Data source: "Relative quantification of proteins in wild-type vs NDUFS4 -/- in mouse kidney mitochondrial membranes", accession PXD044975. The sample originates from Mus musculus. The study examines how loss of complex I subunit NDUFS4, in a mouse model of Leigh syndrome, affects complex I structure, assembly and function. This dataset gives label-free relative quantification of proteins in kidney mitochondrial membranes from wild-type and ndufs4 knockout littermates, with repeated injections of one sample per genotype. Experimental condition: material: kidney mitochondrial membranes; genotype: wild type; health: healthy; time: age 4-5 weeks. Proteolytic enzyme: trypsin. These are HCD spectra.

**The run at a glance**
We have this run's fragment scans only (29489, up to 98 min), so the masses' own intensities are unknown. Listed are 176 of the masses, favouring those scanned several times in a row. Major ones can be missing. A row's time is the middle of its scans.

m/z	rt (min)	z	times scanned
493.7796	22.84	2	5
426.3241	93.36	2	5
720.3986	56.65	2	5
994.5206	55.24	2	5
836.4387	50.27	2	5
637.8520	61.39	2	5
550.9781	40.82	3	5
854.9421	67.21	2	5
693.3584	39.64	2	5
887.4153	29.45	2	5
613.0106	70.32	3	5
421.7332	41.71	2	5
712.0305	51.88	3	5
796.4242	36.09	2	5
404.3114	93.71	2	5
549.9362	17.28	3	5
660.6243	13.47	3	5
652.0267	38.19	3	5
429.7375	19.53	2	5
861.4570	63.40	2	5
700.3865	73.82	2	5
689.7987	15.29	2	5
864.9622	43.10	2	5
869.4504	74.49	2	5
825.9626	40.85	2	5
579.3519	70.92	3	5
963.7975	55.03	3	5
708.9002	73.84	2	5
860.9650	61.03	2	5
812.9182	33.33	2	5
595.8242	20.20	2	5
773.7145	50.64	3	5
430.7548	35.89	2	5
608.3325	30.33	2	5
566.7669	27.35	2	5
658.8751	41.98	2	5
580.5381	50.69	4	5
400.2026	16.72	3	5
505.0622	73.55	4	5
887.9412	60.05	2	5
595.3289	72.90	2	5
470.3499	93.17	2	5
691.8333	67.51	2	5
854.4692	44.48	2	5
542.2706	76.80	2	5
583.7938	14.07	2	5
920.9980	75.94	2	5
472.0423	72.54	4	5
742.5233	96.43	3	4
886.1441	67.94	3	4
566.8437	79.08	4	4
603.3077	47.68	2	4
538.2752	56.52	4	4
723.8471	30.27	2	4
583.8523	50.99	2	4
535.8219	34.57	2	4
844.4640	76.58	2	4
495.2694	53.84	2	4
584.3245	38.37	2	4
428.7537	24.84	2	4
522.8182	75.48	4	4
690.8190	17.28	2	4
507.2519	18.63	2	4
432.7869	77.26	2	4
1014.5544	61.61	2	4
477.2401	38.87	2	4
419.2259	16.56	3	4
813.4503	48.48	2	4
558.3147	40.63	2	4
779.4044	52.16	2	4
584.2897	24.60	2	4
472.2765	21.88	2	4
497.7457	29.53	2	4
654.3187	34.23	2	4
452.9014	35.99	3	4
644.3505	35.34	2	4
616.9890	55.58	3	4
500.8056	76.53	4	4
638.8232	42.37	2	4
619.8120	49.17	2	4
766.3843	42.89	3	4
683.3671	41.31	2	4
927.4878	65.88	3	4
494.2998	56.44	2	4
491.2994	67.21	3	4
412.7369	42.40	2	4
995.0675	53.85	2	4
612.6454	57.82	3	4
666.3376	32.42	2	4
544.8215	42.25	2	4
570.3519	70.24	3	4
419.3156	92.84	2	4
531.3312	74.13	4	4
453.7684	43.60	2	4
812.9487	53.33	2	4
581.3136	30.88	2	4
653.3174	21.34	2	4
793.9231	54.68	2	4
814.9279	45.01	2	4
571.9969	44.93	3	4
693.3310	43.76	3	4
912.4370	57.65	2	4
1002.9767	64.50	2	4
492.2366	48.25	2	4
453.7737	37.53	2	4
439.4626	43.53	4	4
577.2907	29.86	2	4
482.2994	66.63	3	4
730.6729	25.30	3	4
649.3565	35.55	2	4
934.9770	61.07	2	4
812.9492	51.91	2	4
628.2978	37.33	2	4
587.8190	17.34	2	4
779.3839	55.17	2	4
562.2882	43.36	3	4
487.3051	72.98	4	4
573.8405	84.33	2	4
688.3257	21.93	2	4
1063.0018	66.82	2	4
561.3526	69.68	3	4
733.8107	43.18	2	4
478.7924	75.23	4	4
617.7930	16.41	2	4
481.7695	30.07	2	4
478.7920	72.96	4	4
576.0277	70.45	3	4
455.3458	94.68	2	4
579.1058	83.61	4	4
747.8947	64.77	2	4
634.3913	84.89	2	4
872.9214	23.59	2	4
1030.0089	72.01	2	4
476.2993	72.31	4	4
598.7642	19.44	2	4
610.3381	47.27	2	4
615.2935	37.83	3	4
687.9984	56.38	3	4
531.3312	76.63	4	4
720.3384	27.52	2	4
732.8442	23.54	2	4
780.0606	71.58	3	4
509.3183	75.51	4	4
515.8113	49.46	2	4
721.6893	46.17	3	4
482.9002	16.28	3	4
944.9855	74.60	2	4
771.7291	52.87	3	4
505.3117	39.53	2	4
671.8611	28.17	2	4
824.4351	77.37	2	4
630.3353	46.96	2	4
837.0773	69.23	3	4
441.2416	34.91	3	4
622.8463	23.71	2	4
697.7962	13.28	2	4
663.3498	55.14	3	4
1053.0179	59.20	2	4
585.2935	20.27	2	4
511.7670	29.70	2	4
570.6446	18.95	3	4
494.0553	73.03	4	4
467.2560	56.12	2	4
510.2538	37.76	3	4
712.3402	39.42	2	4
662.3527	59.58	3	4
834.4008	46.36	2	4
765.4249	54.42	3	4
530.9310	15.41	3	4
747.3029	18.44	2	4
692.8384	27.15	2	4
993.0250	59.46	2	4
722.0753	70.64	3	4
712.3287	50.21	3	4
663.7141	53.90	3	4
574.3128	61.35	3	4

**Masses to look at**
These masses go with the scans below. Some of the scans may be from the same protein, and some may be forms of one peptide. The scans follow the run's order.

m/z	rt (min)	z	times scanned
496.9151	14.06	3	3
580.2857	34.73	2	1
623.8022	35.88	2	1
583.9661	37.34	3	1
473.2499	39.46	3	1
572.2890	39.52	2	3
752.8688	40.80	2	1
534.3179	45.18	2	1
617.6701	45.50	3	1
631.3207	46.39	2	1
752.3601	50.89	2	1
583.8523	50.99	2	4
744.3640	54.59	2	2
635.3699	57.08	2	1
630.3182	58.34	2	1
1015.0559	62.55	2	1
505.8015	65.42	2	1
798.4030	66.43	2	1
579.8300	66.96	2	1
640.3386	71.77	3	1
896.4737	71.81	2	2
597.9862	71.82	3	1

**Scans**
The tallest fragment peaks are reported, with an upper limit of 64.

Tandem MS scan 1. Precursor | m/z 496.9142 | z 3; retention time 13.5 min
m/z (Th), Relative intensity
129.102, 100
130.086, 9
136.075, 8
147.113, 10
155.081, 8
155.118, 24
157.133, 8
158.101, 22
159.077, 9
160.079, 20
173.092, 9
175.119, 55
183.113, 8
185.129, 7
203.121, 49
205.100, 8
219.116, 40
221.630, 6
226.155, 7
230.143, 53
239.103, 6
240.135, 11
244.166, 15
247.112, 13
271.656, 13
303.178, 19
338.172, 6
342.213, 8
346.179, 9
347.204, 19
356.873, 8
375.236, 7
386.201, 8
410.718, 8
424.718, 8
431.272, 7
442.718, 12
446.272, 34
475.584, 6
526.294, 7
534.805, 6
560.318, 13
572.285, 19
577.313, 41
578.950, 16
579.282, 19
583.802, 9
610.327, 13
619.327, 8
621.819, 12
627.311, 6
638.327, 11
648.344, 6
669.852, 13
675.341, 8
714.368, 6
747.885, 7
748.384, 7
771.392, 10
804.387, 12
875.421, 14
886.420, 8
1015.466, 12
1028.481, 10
Candidates, best first:
1. M[+15.9949]VVKEDGHMVTAR (confident)
Peak assignments:
y1 175.119
b2-64 183.113
a2 219.116
b2 247.112
b3 346.179
y3 347.204
y7(2+) 386.201
y4 446.272
prec-64(3+) 475.584
y10(2+) 572.285
y5 577.313
y11(2+) 621.819
y6 714.368
y7 771.392
y8 886.420
y9 1015.466

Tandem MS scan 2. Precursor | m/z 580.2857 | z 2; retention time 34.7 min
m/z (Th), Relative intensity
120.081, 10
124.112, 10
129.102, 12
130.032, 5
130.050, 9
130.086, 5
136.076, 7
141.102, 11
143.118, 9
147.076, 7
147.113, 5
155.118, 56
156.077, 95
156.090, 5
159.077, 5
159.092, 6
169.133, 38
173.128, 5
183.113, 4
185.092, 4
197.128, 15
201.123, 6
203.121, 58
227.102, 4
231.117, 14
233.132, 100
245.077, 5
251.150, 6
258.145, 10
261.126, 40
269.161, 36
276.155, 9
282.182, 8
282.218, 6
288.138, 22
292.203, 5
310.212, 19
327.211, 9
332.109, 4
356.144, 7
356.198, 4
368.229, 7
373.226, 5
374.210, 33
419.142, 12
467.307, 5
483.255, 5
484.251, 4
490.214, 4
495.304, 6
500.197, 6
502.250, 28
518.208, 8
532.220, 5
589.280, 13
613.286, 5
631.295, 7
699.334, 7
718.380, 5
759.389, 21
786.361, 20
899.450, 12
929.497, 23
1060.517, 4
Candidates, best first:
1. M[+15.9949]LISSEDVLH (confident)
Peak assignments:
y1 156.077
b2-64 197.128
a2 233.132
y2-18 251.150
b2 261.126
y2 269.161
b3-64 310.212
int(SED) 332.109
b3-18 356.198
y3 368.229
b3 374.210
int(SSED) 419.142
y4 483.255
y6 699.334
y7 786.361
y8 899.450

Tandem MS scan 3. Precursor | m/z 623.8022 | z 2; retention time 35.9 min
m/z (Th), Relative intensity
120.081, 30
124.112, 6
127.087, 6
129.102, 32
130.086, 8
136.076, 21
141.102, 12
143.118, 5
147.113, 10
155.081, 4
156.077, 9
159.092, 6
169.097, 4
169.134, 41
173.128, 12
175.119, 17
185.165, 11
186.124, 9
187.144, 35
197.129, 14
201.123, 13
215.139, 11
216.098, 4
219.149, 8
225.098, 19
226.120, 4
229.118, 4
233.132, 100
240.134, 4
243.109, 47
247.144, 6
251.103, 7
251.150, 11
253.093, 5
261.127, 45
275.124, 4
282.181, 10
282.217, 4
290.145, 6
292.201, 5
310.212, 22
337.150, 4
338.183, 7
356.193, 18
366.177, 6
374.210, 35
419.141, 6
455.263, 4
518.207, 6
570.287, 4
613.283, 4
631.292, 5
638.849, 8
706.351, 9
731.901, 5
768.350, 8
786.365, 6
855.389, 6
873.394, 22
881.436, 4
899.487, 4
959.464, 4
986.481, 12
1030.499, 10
Relative to scan 2, this peptide measures about 87.03 Da heavier. Recurring here: that scan's b2 and b3. Moved by the same mass: scan 2's y1 to 243.109 (y2 here), y2 to 356.193 (y3 here), y3 to 455.263 (y4 here), y4 to 570.287 (y5 here), y6 to 786.365 (y7 here).
Candidates, best first:
1. M[+15.9949]LISSEDVLHS (confident)
Peak assignments:
int(IS-28) 173.128
b2-64 197.129
int(IS) 201.123
y2-18 225.098
a2 233.132
y2 243.109
int(LH) 251.150
b2 261.127
b3-64 310.212
y3-18 338.183
y3 356.193
b3 374.210
int(SSED) 419.141
y4 455.263
y5 570.287
y7-18 768.350
y7 786.365
y8-18 855.389
y8 873.394
y9 986.481

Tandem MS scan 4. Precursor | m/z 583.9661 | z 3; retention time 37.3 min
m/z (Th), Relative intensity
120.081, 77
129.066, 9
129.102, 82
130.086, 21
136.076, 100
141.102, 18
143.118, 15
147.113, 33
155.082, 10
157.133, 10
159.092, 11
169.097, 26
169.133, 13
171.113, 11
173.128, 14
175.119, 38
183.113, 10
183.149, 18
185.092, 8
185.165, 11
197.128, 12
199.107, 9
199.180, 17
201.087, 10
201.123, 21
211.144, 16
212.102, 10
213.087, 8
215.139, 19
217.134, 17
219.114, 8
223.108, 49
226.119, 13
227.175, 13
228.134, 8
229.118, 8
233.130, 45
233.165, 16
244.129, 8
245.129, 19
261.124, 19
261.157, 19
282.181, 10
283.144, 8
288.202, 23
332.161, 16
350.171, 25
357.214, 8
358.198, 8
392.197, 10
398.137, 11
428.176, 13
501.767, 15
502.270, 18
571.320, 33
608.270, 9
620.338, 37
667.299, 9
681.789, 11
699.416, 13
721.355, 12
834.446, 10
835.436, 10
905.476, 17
Candidates, best first:
1. SYM[+15.9949]IPTNDLKPGELR (confident)
Peak assignments:
Imm-Y 136.076
y1 175.119
a2 223.108
y2 288.202
int(DLK) 357.214
b3 398.137
int(PTND) 428.176
y5 571.320
b5 608.270
y11(2+) 620.338
y6 699.416

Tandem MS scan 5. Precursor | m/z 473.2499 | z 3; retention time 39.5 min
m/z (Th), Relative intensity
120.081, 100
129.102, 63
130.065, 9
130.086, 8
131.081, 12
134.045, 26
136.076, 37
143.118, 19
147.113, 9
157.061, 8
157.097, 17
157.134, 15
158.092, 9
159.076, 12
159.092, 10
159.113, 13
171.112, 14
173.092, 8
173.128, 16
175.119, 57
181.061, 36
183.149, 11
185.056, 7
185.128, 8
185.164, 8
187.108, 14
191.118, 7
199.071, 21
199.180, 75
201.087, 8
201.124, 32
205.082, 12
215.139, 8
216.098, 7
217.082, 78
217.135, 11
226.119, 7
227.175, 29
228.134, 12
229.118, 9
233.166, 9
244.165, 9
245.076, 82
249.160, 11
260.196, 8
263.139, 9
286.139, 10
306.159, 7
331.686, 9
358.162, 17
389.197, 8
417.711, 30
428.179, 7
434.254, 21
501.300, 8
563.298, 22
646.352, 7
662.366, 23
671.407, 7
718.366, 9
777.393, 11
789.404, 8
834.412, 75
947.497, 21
Candidates, best first:
1. DELLIGDVEMKR (confident)
Peak assignments:
y1-17 158.092
y1 175.119
a2 217.082
b2 245.076
int(IGD) 286.139
y5(2+) 331.686
b3 358.162
y6(2+) 389.197
y7(2+) 417.711
y3 434.254
y4 563.298
y5 662.366
y6 777.393
y7 834.412
y8 947.497

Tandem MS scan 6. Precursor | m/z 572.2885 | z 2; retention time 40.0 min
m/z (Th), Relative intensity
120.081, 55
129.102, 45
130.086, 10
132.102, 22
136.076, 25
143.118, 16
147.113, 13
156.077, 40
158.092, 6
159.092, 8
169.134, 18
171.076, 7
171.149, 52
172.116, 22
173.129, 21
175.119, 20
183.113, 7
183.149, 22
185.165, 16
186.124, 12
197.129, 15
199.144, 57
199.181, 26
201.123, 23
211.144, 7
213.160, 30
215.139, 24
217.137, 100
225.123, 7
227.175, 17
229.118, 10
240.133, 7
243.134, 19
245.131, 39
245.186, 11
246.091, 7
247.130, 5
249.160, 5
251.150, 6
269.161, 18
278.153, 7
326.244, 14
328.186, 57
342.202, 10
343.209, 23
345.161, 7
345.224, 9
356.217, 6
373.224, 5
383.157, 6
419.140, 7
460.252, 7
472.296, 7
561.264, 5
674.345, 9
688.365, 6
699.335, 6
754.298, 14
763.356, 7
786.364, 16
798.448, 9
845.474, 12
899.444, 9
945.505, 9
Compared with scan 2, this peptide measures about 15.99 Da lighter. Shared peaks include that scan's y1, y2, y6, y7 and y8. Shifted by that mass: that scan's b2 to 245.131.
Candidates, best first:
1. MLISSEDVLH (leaning)
Peak assignments:
y1 156.077
a2 217.137
b2 245.131
y2-18 251.150
y2 269.161
int(DVL) 328.186
int(SSED) 419.140
y6 699.335
y7 786.364
y8 899.444

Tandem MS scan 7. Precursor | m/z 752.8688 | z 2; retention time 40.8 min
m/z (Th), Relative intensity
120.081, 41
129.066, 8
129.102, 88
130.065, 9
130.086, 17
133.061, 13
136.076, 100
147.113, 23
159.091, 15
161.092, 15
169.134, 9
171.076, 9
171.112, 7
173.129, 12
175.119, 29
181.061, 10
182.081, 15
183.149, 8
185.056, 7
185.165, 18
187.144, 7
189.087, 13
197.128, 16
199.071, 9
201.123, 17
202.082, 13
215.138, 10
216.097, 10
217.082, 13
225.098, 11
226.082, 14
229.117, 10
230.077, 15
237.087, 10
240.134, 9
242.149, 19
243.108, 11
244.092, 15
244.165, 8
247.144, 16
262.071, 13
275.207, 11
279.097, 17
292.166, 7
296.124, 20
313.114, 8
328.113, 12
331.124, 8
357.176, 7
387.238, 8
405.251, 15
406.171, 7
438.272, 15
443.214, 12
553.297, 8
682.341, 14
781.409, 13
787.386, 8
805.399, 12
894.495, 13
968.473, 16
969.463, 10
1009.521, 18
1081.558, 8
Candidates, best first:
1. KLYPSESYLQNY (fairly confident)
Peak assignments:
Imm-Y 136.076
y1 182.081
y2-17 279.097
y2 296.124
b3-18 387.238
b3 405.251
y3-18 406.171
b8 968.473
b9 1081.558

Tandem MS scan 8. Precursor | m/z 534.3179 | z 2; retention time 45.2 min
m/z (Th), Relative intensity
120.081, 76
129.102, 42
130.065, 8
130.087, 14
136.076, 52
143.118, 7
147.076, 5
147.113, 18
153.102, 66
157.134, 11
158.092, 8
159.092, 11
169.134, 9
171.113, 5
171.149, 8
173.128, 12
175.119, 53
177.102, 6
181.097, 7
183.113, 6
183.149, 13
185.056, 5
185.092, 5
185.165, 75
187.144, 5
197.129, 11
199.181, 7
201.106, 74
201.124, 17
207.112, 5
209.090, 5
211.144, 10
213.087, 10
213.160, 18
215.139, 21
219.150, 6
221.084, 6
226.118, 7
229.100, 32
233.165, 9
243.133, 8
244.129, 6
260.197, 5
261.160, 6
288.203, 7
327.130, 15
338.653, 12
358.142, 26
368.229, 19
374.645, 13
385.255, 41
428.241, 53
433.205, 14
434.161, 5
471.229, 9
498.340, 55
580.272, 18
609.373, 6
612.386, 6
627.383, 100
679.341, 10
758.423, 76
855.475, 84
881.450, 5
Candidates, best first:
1. VLPMELPIR (confident)
Peak assignments:
y1-17 158.092
y1 175.119
int(LP-28) 183.149
a2 185.165
int(PM-28) 201.106
int(LP) 211.144
b2 213.160
int(EL-28) 215.139
int(PM) 229.100
int(EL) 243.133
y2 288.203
int(PME) 358.142
y3-17 368.229
y3 385.255
y7(2+) 428.241
int(LPME) 471.229
y4 498.340
y5-18 609.373
y5 627.383
y6 758.423
y7 855.475

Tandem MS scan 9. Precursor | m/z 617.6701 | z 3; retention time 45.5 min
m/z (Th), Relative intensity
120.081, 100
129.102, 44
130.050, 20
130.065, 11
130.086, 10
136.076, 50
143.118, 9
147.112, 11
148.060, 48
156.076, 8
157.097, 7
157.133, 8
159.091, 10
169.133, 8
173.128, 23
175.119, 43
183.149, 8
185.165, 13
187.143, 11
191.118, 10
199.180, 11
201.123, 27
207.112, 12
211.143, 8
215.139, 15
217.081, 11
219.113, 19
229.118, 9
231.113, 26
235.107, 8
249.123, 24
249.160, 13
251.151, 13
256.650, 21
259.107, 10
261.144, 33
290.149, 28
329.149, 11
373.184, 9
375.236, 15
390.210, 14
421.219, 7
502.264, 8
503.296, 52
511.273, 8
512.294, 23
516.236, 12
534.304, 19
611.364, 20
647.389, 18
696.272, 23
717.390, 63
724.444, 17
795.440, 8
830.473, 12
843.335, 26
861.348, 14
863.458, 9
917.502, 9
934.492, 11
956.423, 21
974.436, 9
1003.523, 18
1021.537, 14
Candidates, best first:
1. SPVHLISEASLVDLNTR (confident)
Peak assignments:
a2 157.097
y1 175.119
y3-17 373.184
y3 390.210
b4 421.219
b10-18(2+) 502.264
y4 503.296
b10(2+) 511.273
b5 534.304
b6 647.389
y6 717.390
y7 830.473
b8 863.458
y8 917.502
b9 934.492
b10-18 1003.523
b10 1021.537

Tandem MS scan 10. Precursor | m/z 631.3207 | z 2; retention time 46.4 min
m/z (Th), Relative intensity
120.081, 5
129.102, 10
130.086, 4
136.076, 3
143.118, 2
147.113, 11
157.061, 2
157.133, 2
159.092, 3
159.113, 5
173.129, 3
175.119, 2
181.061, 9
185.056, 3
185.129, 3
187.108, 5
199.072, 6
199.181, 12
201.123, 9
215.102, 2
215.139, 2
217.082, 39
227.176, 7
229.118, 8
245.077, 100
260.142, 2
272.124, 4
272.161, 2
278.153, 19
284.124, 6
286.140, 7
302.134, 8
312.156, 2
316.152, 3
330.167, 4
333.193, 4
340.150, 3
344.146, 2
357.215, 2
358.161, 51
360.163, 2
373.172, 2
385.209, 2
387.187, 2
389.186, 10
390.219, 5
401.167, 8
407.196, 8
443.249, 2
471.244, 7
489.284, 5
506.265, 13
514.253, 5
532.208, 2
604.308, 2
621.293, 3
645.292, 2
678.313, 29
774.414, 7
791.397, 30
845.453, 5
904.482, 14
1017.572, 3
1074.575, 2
Against scan 5, the neutral mass is about 156.10 Da lighter. The peaks in common include scan 5's b2 and b3. Shifted by that mass: that scan's y3 to 278.153 (y2 here), y4 to 407.196 (y3 here), y5 to 506.265 (y4 here), y6 to 621.293 (y5 here), y7 to 678.313 (y6 here).
Candidates, best first:
1. DELLIGDVEMK (confident)
Peak assignments:
y1-18 129.102
y1-17 130.086
y1 147.113
int(DV-28) 187.108
int(LL-28) 199.181
int(VE-28) 201.123
int(DV) 215.102
a2 217.082
int(LL) 227.176
int(VE) 229.118
b2 245.077
y2-18 260.142
int(GDV) 272.124
y2 278.153
int(IGD) 286.140
a3 330.167
b3-18 340.150
int(DVE) 344.146
b3 358.161
int(IGDV) 385.209
y3-18 389.186
int(GDVE) 401.167
y3 407.196
a4 443.249
b4 471.244
y4 506.265
y5 621.293
y6 678.313
y7 791.397
y8 904.482
y9 1017.572

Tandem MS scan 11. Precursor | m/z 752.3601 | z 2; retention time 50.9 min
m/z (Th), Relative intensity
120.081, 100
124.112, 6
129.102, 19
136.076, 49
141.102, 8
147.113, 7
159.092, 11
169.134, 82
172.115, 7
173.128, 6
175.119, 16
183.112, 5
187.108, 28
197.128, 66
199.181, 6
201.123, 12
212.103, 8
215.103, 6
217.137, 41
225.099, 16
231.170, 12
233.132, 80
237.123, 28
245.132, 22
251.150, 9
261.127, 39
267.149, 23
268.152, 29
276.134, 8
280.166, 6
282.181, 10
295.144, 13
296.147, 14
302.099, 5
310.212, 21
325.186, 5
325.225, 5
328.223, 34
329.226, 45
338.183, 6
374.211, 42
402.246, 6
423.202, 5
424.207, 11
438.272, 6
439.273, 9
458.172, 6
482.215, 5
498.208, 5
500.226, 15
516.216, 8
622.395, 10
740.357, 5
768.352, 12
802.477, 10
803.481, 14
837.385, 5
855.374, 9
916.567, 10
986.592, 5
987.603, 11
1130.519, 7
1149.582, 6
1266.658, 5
Candidates, best first:
1. M[+15.9949]LISSEDVLHSWA (tentative)
Peak assignments:
Imm-W 159.092
b2-64 197.128
a2 233.132
b2 261.127
y2 276.134
b3-64 310.212
b3 374.211
y4-18 482.215
y4 500.226
y10 1130.519

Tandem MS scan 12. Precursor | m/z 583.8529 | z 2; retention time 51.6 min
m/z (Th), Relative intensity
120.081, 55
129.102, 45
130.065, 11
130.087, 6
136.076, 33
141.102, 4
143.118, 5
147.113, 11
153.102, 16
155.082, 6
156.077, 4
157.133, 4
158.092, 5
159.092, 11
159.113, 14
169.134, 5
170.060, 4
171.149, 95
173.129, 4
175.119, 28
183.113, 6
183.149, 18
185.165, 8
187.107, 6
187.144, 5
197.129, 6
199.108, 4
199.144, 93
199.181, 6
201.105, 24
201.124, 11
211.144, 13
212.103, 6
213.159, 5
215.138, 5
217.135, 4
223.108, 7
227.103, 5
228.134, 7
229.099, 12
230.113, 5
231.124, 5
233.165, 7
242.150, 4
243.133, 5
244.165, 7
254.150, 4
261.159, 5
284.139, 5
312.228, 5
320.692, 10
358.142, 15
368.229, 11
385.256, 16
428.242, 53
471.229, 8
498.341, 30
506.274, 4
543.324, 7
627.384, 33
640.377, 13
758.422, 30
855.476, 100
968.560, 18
Against scan 8, the neutral mass is about 99.07 Da heavier. Recurring here: scan 8's y1, y3, y4, y5, y6, y7 and y7(2+). Moved by the same mass: that scan's b2 to 312.228 (b3 here).
Candidates, best first:
1. VVLPMELPIR (confident)
Peak assignments:
y1-17 158.092
a2 171.149
y1 175.119
int(LP-28) 183.149
int(VL-28) 185.165
b2 199.144
int(PM-28) 201.105
int(LP) 211.144
int(VL) 213.159
int(EL-28) 215.138
int(PM) 229.099
int(EL) 243.133
b3 312.228
int(PME) 358.142
y3-17 368.229
y3 385.256
y7(2+) 428.242
int(LPME) 471.229
y4 498.341
y5 627.384
y6 758.422
y7 855.476
y8 968.560

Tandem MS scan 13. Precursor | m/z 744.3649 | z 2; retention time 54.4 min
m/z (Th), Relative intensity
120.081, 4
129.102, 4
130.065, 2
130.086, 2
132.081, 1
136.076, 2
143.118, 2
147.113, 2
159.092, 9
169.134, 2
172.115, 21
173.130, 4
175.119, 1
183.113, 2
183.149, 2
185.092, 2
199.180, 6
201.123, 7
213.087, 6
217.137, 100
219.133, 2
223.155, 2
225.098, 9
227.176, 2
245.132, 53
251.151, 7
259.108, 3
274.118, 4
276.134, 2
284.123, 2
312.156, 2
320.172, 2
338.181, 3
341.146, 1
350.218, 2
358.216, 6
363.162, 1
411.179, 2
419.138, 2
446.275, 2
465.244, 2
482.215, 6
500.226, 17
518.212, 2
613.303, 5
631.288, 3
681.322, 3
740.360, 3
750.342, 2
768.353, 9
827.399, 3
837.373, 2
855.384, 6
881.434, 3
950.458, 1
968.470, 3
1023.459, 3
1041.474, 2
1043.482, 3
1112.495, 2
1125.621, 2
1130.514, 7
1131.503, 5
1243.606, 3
Candidates, best first:
1. MLISSEDVLHSWA (confident)
Peak assignments:
Imm-W 159.092
int(IS-28) 173.130
int(IS-18) 183.113
int(LI-28) 199.180
int(IS) 201.123
a2 217.137
int(LH-28) 223.155
int(HS) 225.098
int(LI) 227.176
b2 245.132
int(LH) 251.151
int(SW) 274.118
y2 276.134
int(LHS-18) 320.172
int(LHS) 338.181
int(VLH) 350.218
b3 358.216
y3 363.162
int(HSW) 411.179
int(SSED) 419.138
int(DVLH) 465.244
y4-18 482.215
y4 500.226
y5 613.303
y7 827.399
y9 1043.482
y10-18 1112.495
y10 1130.514
y11 1243.606

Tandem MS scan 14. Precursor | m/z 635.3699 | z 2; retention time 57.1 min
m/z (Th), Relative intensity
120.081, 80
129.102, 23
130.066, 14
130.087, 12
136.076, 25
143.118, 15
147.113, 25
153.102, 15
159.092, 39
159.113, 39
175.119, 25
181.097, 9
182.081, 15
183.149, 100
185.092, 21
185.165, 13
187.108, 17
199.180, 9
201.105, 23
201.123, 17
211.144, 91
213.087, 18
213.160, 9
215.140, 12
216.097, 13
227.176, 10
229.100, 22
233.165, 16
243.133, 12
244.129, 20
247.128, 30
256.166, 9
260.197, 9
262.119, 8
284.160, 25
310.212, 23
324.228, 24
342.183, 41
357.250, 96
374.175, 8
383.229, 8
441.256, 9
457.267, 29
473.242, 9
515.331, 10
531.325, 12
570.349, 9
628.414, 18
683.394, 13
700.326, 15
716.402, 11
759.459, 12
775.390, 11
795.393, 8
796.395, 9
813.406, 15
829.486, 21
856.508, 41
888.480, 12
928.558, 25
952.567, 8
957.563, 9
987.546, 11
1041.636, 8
Candidates, best first:
1. MPIVLEMVPLK (confident)
Peak assignments:
y1-18 129.102
y1-17 130.087
y1 147.113
a2 201.105
b2 229.100
y2 260.197
int(PIV) 310.212
b3 342.183
y3 357.250
int(LEM) 374.175
b4 441.256
int(VLEM) 473.242
y6 716.402
y7 829.486
y8 928.558
y9 1041.636

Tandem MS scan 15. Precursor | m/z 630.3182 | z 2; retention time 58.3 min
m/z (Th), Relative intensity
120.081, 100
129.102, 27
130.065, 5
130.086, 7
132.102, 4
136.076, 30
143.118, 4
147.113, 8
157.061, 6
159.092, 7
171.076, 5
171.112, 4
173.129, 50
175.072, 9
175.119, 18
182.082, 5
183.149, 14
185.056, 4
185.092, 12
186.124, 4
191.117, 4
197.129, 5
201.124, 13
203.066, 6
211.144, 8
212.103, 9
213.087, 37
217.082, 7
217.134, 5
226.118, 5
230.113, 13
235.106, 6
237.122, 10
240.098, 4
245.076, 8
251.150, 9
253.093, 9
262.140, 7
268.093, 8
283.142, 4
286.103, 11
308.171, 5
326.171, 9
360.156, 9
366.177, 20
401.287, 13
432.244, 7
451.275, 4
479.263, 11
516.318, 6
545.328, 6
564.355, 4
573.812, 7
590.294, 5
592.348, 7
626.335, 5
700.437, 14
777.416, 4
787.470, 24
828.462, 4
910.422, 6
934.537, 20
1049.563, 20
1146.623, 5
Candidates, best first:
1. DSTQLLDHLFA (tentative)
Peak assignments:
Imm-F 120.081
a2 175.072
b2-18 185.056
b2 203.066
y2 237.122
b3-18 286.103
int(LDH) 366.177
int(LLDH) 479.263
y7 828.462
b8 910.422

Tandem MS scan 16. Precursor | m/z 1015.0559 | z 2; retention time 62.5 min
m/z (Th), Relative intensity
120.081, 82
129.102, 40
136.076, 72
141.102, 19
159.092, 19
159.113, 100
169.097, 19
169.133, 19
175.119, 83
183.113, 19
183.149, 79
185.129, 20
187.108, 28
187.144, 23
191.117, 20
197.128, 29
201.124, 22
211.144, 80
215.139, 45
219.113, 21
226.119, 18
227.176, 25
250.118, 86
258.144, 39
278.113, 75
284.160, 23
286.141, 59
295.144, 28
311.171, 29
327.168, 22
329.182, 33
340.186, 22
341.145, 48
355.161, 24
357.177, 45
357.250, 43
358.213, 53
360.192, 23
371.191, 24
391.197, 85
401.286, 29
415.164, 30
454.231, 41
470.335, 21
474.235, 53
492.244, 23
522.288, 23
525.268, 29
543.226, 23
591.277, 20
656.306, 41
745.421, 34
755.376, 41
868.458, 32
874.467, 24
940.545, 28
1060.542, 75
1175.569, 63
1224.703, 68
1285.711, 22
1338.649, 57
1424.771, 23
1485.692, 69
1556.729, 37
Candidates, best first:
1. NYLTLEAPGMEQIVLPIK (fairly confident)
Peak assignments:
y1-18 129.102
Imm-Y 136.076
int(APG) 226.119
a2 250.118
b2 278.113
int(EAPG) 355.161
y3 357.250
int(EQI) 371.191
b3 391.197
int(PGME) 415.164
y4 470.335
b4-18 474.235
b4 492.244
int(PGMEQ) 543.226
int(PGMEQI) 656.306
y11 1224.703
y13 1424.771

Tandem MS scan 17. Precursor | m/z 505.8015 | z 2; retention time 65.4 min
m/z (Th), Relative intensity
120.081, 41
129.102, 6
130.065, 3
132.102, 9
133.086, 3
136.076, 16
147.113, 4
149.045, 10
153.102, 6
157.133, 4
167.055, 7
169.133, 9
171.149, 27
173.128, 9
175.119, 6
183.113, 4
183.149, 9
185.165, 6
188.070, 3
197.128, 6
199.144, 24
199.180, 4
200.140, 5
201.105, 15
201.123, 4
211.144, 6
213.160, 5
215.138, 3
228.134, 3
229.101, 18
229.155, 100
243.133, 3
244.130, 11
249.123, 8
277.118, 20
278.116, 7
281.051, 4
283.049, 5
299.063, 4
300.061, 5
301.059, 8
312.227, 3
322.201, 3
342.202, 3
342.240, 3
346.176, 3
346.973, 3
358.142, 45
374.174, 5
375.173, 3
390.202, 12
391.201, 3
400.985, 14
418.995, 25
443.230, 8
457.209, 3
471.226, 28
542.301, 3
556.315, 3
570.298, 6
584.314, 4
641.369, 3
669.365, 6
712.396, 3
Against scan 12, this peptide measures about 156.10 Da lighter. Shared peaks include that scan's b2 and b3. Shifted by that mass: scan 12's y3 to 229.155 (y2 here), y4 to 342.240 (y3 here).
Candidates, best first:
1. VVLPMELPI (confident)
Peak assignments:
y1 132.102
a2 171.149
b2 199.144
y2-18 211.144
y2 229.155
b3 312.227
y3 342.240
int(PME) 358.142
int(MEL) 374.174
int(LPME) 471.226
y5-18 584.314
a6 641.369
b6 669.365

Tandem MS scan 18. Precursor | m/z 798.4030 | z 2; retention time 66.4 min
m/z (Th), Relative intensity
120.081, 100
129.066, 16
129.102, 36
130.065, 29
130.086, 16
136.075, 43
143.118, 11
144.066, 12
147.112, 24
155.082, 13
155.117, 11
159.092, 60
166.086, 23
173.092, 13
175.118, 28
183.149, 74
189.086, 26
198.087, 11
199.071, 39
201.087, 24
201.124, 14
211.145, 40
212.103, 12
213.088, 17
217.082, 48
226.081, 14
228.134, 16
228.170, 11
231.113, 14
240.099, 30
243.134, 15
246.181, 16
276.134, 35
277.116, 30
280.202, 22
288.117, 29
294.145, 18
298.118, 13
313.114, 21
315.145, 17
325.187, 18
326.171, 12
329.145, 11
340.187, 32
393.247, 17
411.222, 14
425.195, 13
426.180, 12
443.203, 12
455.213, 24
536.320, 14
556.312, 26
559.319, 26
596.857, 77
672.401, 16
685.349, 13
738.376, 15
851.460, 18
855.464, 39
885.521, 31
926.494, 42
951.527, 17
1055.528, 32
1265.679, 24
Candidates, best first:
1. DTNPLEAGLEYFVK (confident)
Peak assignments:
Imm-F 120.081
y1-18 129.102
y1-17 130.086
Imm-Y 136.075
y1 147.112
a2 189.086
b2-18 199.071
b2 217.082
y2-18 228.170
y2 246.181
b3-18 313.114
int(NPL) 325.187
int(PLE) 340.187
y3 393.247
int(PLEA) 411.222
y4 556.312
y5 685.349
y7 855.464
y8 926.494
y9 1055.528
y11 1265.679

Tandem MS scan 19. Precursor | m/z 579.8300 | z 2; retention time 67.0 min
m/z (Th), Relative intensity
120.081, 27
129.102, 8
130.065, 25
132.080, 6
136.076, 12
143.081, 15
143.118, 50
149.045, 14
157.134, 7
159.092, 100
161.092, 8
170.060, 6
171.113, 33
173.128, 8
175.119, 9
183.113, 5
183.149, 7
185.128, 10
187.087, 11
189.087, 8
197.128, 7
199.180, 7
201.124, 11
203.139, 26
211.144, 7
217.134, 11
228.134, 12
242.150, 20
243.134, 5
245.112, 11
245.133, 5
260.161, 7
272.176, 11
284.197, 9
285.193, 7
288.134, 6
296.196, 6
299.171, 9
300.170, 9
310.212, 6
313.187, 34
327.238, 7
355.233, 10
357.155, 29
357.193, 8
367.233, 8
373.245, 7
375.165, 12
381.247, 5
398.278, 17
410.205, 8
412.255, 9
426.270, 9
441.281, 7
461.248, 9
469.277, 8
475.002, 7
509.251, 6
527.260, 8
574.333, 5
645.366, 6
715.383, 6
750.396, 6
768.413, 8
Candidates, best first:
1. STWLGVAALGLA (confident)
Peak assignments:
Imm-W 159.092
a2 161.092
y2-18 185.128
b2 189.087
y2 203.139
int(GVA) 228.134
y3-18 242.150
y3 260.161
int(LGL) 284.197
int(GVAA) 299.171
int(AALG) 313.187
y4-18 355.233
b3-18 357.155
int(WLG) 357.193
y4 373.245
b3 375.165
b5-18 527.260
b7 715.383

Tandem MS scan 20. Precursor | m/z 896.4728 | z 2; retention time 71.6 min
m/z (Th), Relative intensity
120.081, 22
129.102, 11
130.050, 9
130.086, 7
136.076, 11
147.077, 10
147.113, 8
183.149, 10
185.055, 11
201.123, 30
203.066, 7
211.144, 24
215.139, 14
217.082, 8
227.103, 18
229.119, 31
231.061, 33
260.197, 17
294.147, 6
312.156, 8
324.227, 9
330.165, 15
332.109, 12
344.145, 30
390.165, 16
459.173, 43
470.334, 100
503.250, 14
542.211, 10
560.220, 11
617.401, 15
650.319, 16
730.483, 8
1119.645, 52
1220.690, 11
Candidates, best first:
1. DDLDLTPEYLFPLLK (confident)
Peak assignments:
Imm-F 120.081
y1-18 129.102
y1-17 130.086
Imm-Y 136.076
y1 147.113
int(PL-28) 183.149
int(DL-28) 201.123
a2 203.066
int(PL) 211.144
int(LT) 215.139
int(PE) 227.103
int(DL) 229.119
b2 231.061
y2 260.197
int(DLT-18) 312.156
int(PLL) 324.227
int(DLT) 330.165
b3 344.145
int(PEY) 390.165
b4 459.173
y4 470.334
int(PEYL) 503.250
y5 617.401
int(PEYLF) 650.319
y6 730.483
y9 1119.645
y10 1220.690

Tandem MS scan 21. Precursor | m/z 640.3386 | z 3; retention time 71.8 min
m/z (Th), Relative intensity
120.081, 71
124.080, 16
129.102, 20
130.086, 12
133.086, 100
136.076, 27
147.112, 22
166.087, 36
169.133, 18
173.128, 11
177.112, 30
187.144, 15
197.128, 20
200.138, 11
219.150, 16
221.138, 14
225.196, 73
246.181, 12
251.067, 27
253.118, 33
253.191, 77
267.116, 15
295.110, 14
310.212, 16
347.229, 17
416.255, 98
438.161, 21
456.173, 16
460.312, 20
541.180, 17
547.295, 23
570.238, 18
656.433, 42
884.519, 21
Candidates, best first:
1. [+26.0157]-ILYMMDEINNPVLTVK (fairly confident)
Peak assignments:
y1-18 129.102
y1-17 130.086
Imm-Y 136.076
y1 147.112
int(PV-28) 169.133
int(PV) 197.128
a2 225.196
y2 246.181
b2 253.191
int(YM-28) 267.116
int(YM) 295.110
int(PVL) 310.212
y3 347.229
b3 416.255
y4 460.312
int(YMMD) 541.180
b4 547.295
y6 656.433
y8 884.519

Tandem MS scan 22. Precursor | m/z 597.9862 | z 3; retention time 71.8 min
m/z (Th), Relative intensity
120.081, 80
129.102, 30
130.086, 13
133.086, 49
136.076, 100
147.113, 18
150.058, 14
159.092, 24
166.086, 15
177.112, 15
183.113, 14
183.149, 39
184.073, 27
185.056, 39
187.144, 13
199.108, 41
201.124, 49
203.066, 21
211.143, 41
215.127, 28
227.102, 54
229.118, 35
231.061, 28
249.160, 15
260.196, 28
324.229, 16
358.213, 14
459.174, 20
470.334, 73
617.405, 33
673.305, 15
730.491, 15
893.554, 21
The same neutral mass as scan 20, in a different charge state and at about the same time. Shared peaks include scan 20's b2, b4, y1, y2, y4, y5 and y6.
Candidates, best first:
1. DDLDLTPEYLFPLLK (confident)
Peak assignments:
Imm-F 120.081
y1-18 129.102
y1-17 130.086
Imm-Y 136.076
y1 147.113
int(PL-28) 183.149
y3(2+) 187.144
int(TP) 199.108
int(DL-28) 201.124
a2 203.066
int(PL) 211.143
int(PE) 227.102
int(DL) 229.118
b2 231.061
y2 260.196
int(PLL) 324.229
int(LFP) 358.213
b4 459.174
y4 470.334
y5 617.405
b6 673.305
y6 730.491
y7 893.554

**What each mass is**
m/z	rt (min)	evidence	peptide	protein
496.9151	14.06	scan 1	M[+15.9949]VVKEDGHMVTAR	Mtarc2
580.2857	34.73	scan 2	M[+15.9949]LISSEDVLH	Mtco2
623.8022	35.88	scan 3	M[+15.9949]LISSEDVLHS	Mtco2
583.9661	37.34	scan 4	SYM[+15.9949]IPTNDLKPGELR	Mtco2
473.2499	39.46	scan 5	DELLIGDVEMKR	Mtarc2
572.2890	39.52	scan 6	MLISSEDVLH (uncertain)	Mtco2, if the peptide is right
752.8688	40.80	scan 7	KLYPSESYLQNY	Mtarc2
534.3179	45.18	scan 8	VLPMELPIR	Mtco2
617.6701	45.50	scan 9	SPVHLISEASLVDLNTR	Mtarc2
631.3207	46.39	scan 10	DELLIGDVEMK	Mtarc2
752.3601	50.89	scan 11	M[+15.9949]LISSEDVLHSWA (only a guess)	Mtco2, if the peptide is right
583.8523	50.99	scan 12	VVLPMELPIR	Mtco2
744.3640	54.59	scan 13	MLISSEDVLHSWA	Mtco2
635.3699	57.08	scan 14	MPIVLEMVPLK	Mtco2
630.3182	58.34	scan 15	DSTQLLDHLFA (uncertain)	Dmgdh, if the peptide is right
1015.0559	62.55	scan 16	NYLTLEAPGMEQIVLPIK	Mtarc2
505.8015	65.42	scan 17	VVLPMELPI	Mtco2
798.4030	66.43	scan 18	DTNPLEAGLEYFVK	Dmgdh
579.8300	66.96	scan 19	STWLGVAALGLA	Mtarc2 (or a close relative)
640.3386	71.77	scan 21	[+26.0157]-ILYMMDEINNPVLTVK	Mtco2
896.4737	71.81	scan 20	DDLDLTPEYLFPLLK	Rhot1
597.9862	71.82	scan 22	DDLDLTPEYLFPLLK	Rhot1

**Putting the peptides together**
- Scans 1, 5, 7, 9, 10, 16 and 19: 7 peptides of Mitochondrial amidoxime reducing component 2 (Mtarc2, Q922Q1). These scans cover residues 20-31, 94-106, 121-138, 193-204, 212-228 and 256-267 of its 338 residues. 1 of the peptides could also come from a close relative.
- Scans 2, 3, 4, 8, 12, 13, 14, 17 and 21: 9 peptides of Cytochrome c oxidase subunit 2 (Mtco2, P00405). These scans cover residues 83-98, 120-134, 142-164 and 207-217 of its 227 residues. Scans 6 and 11 may belong here too.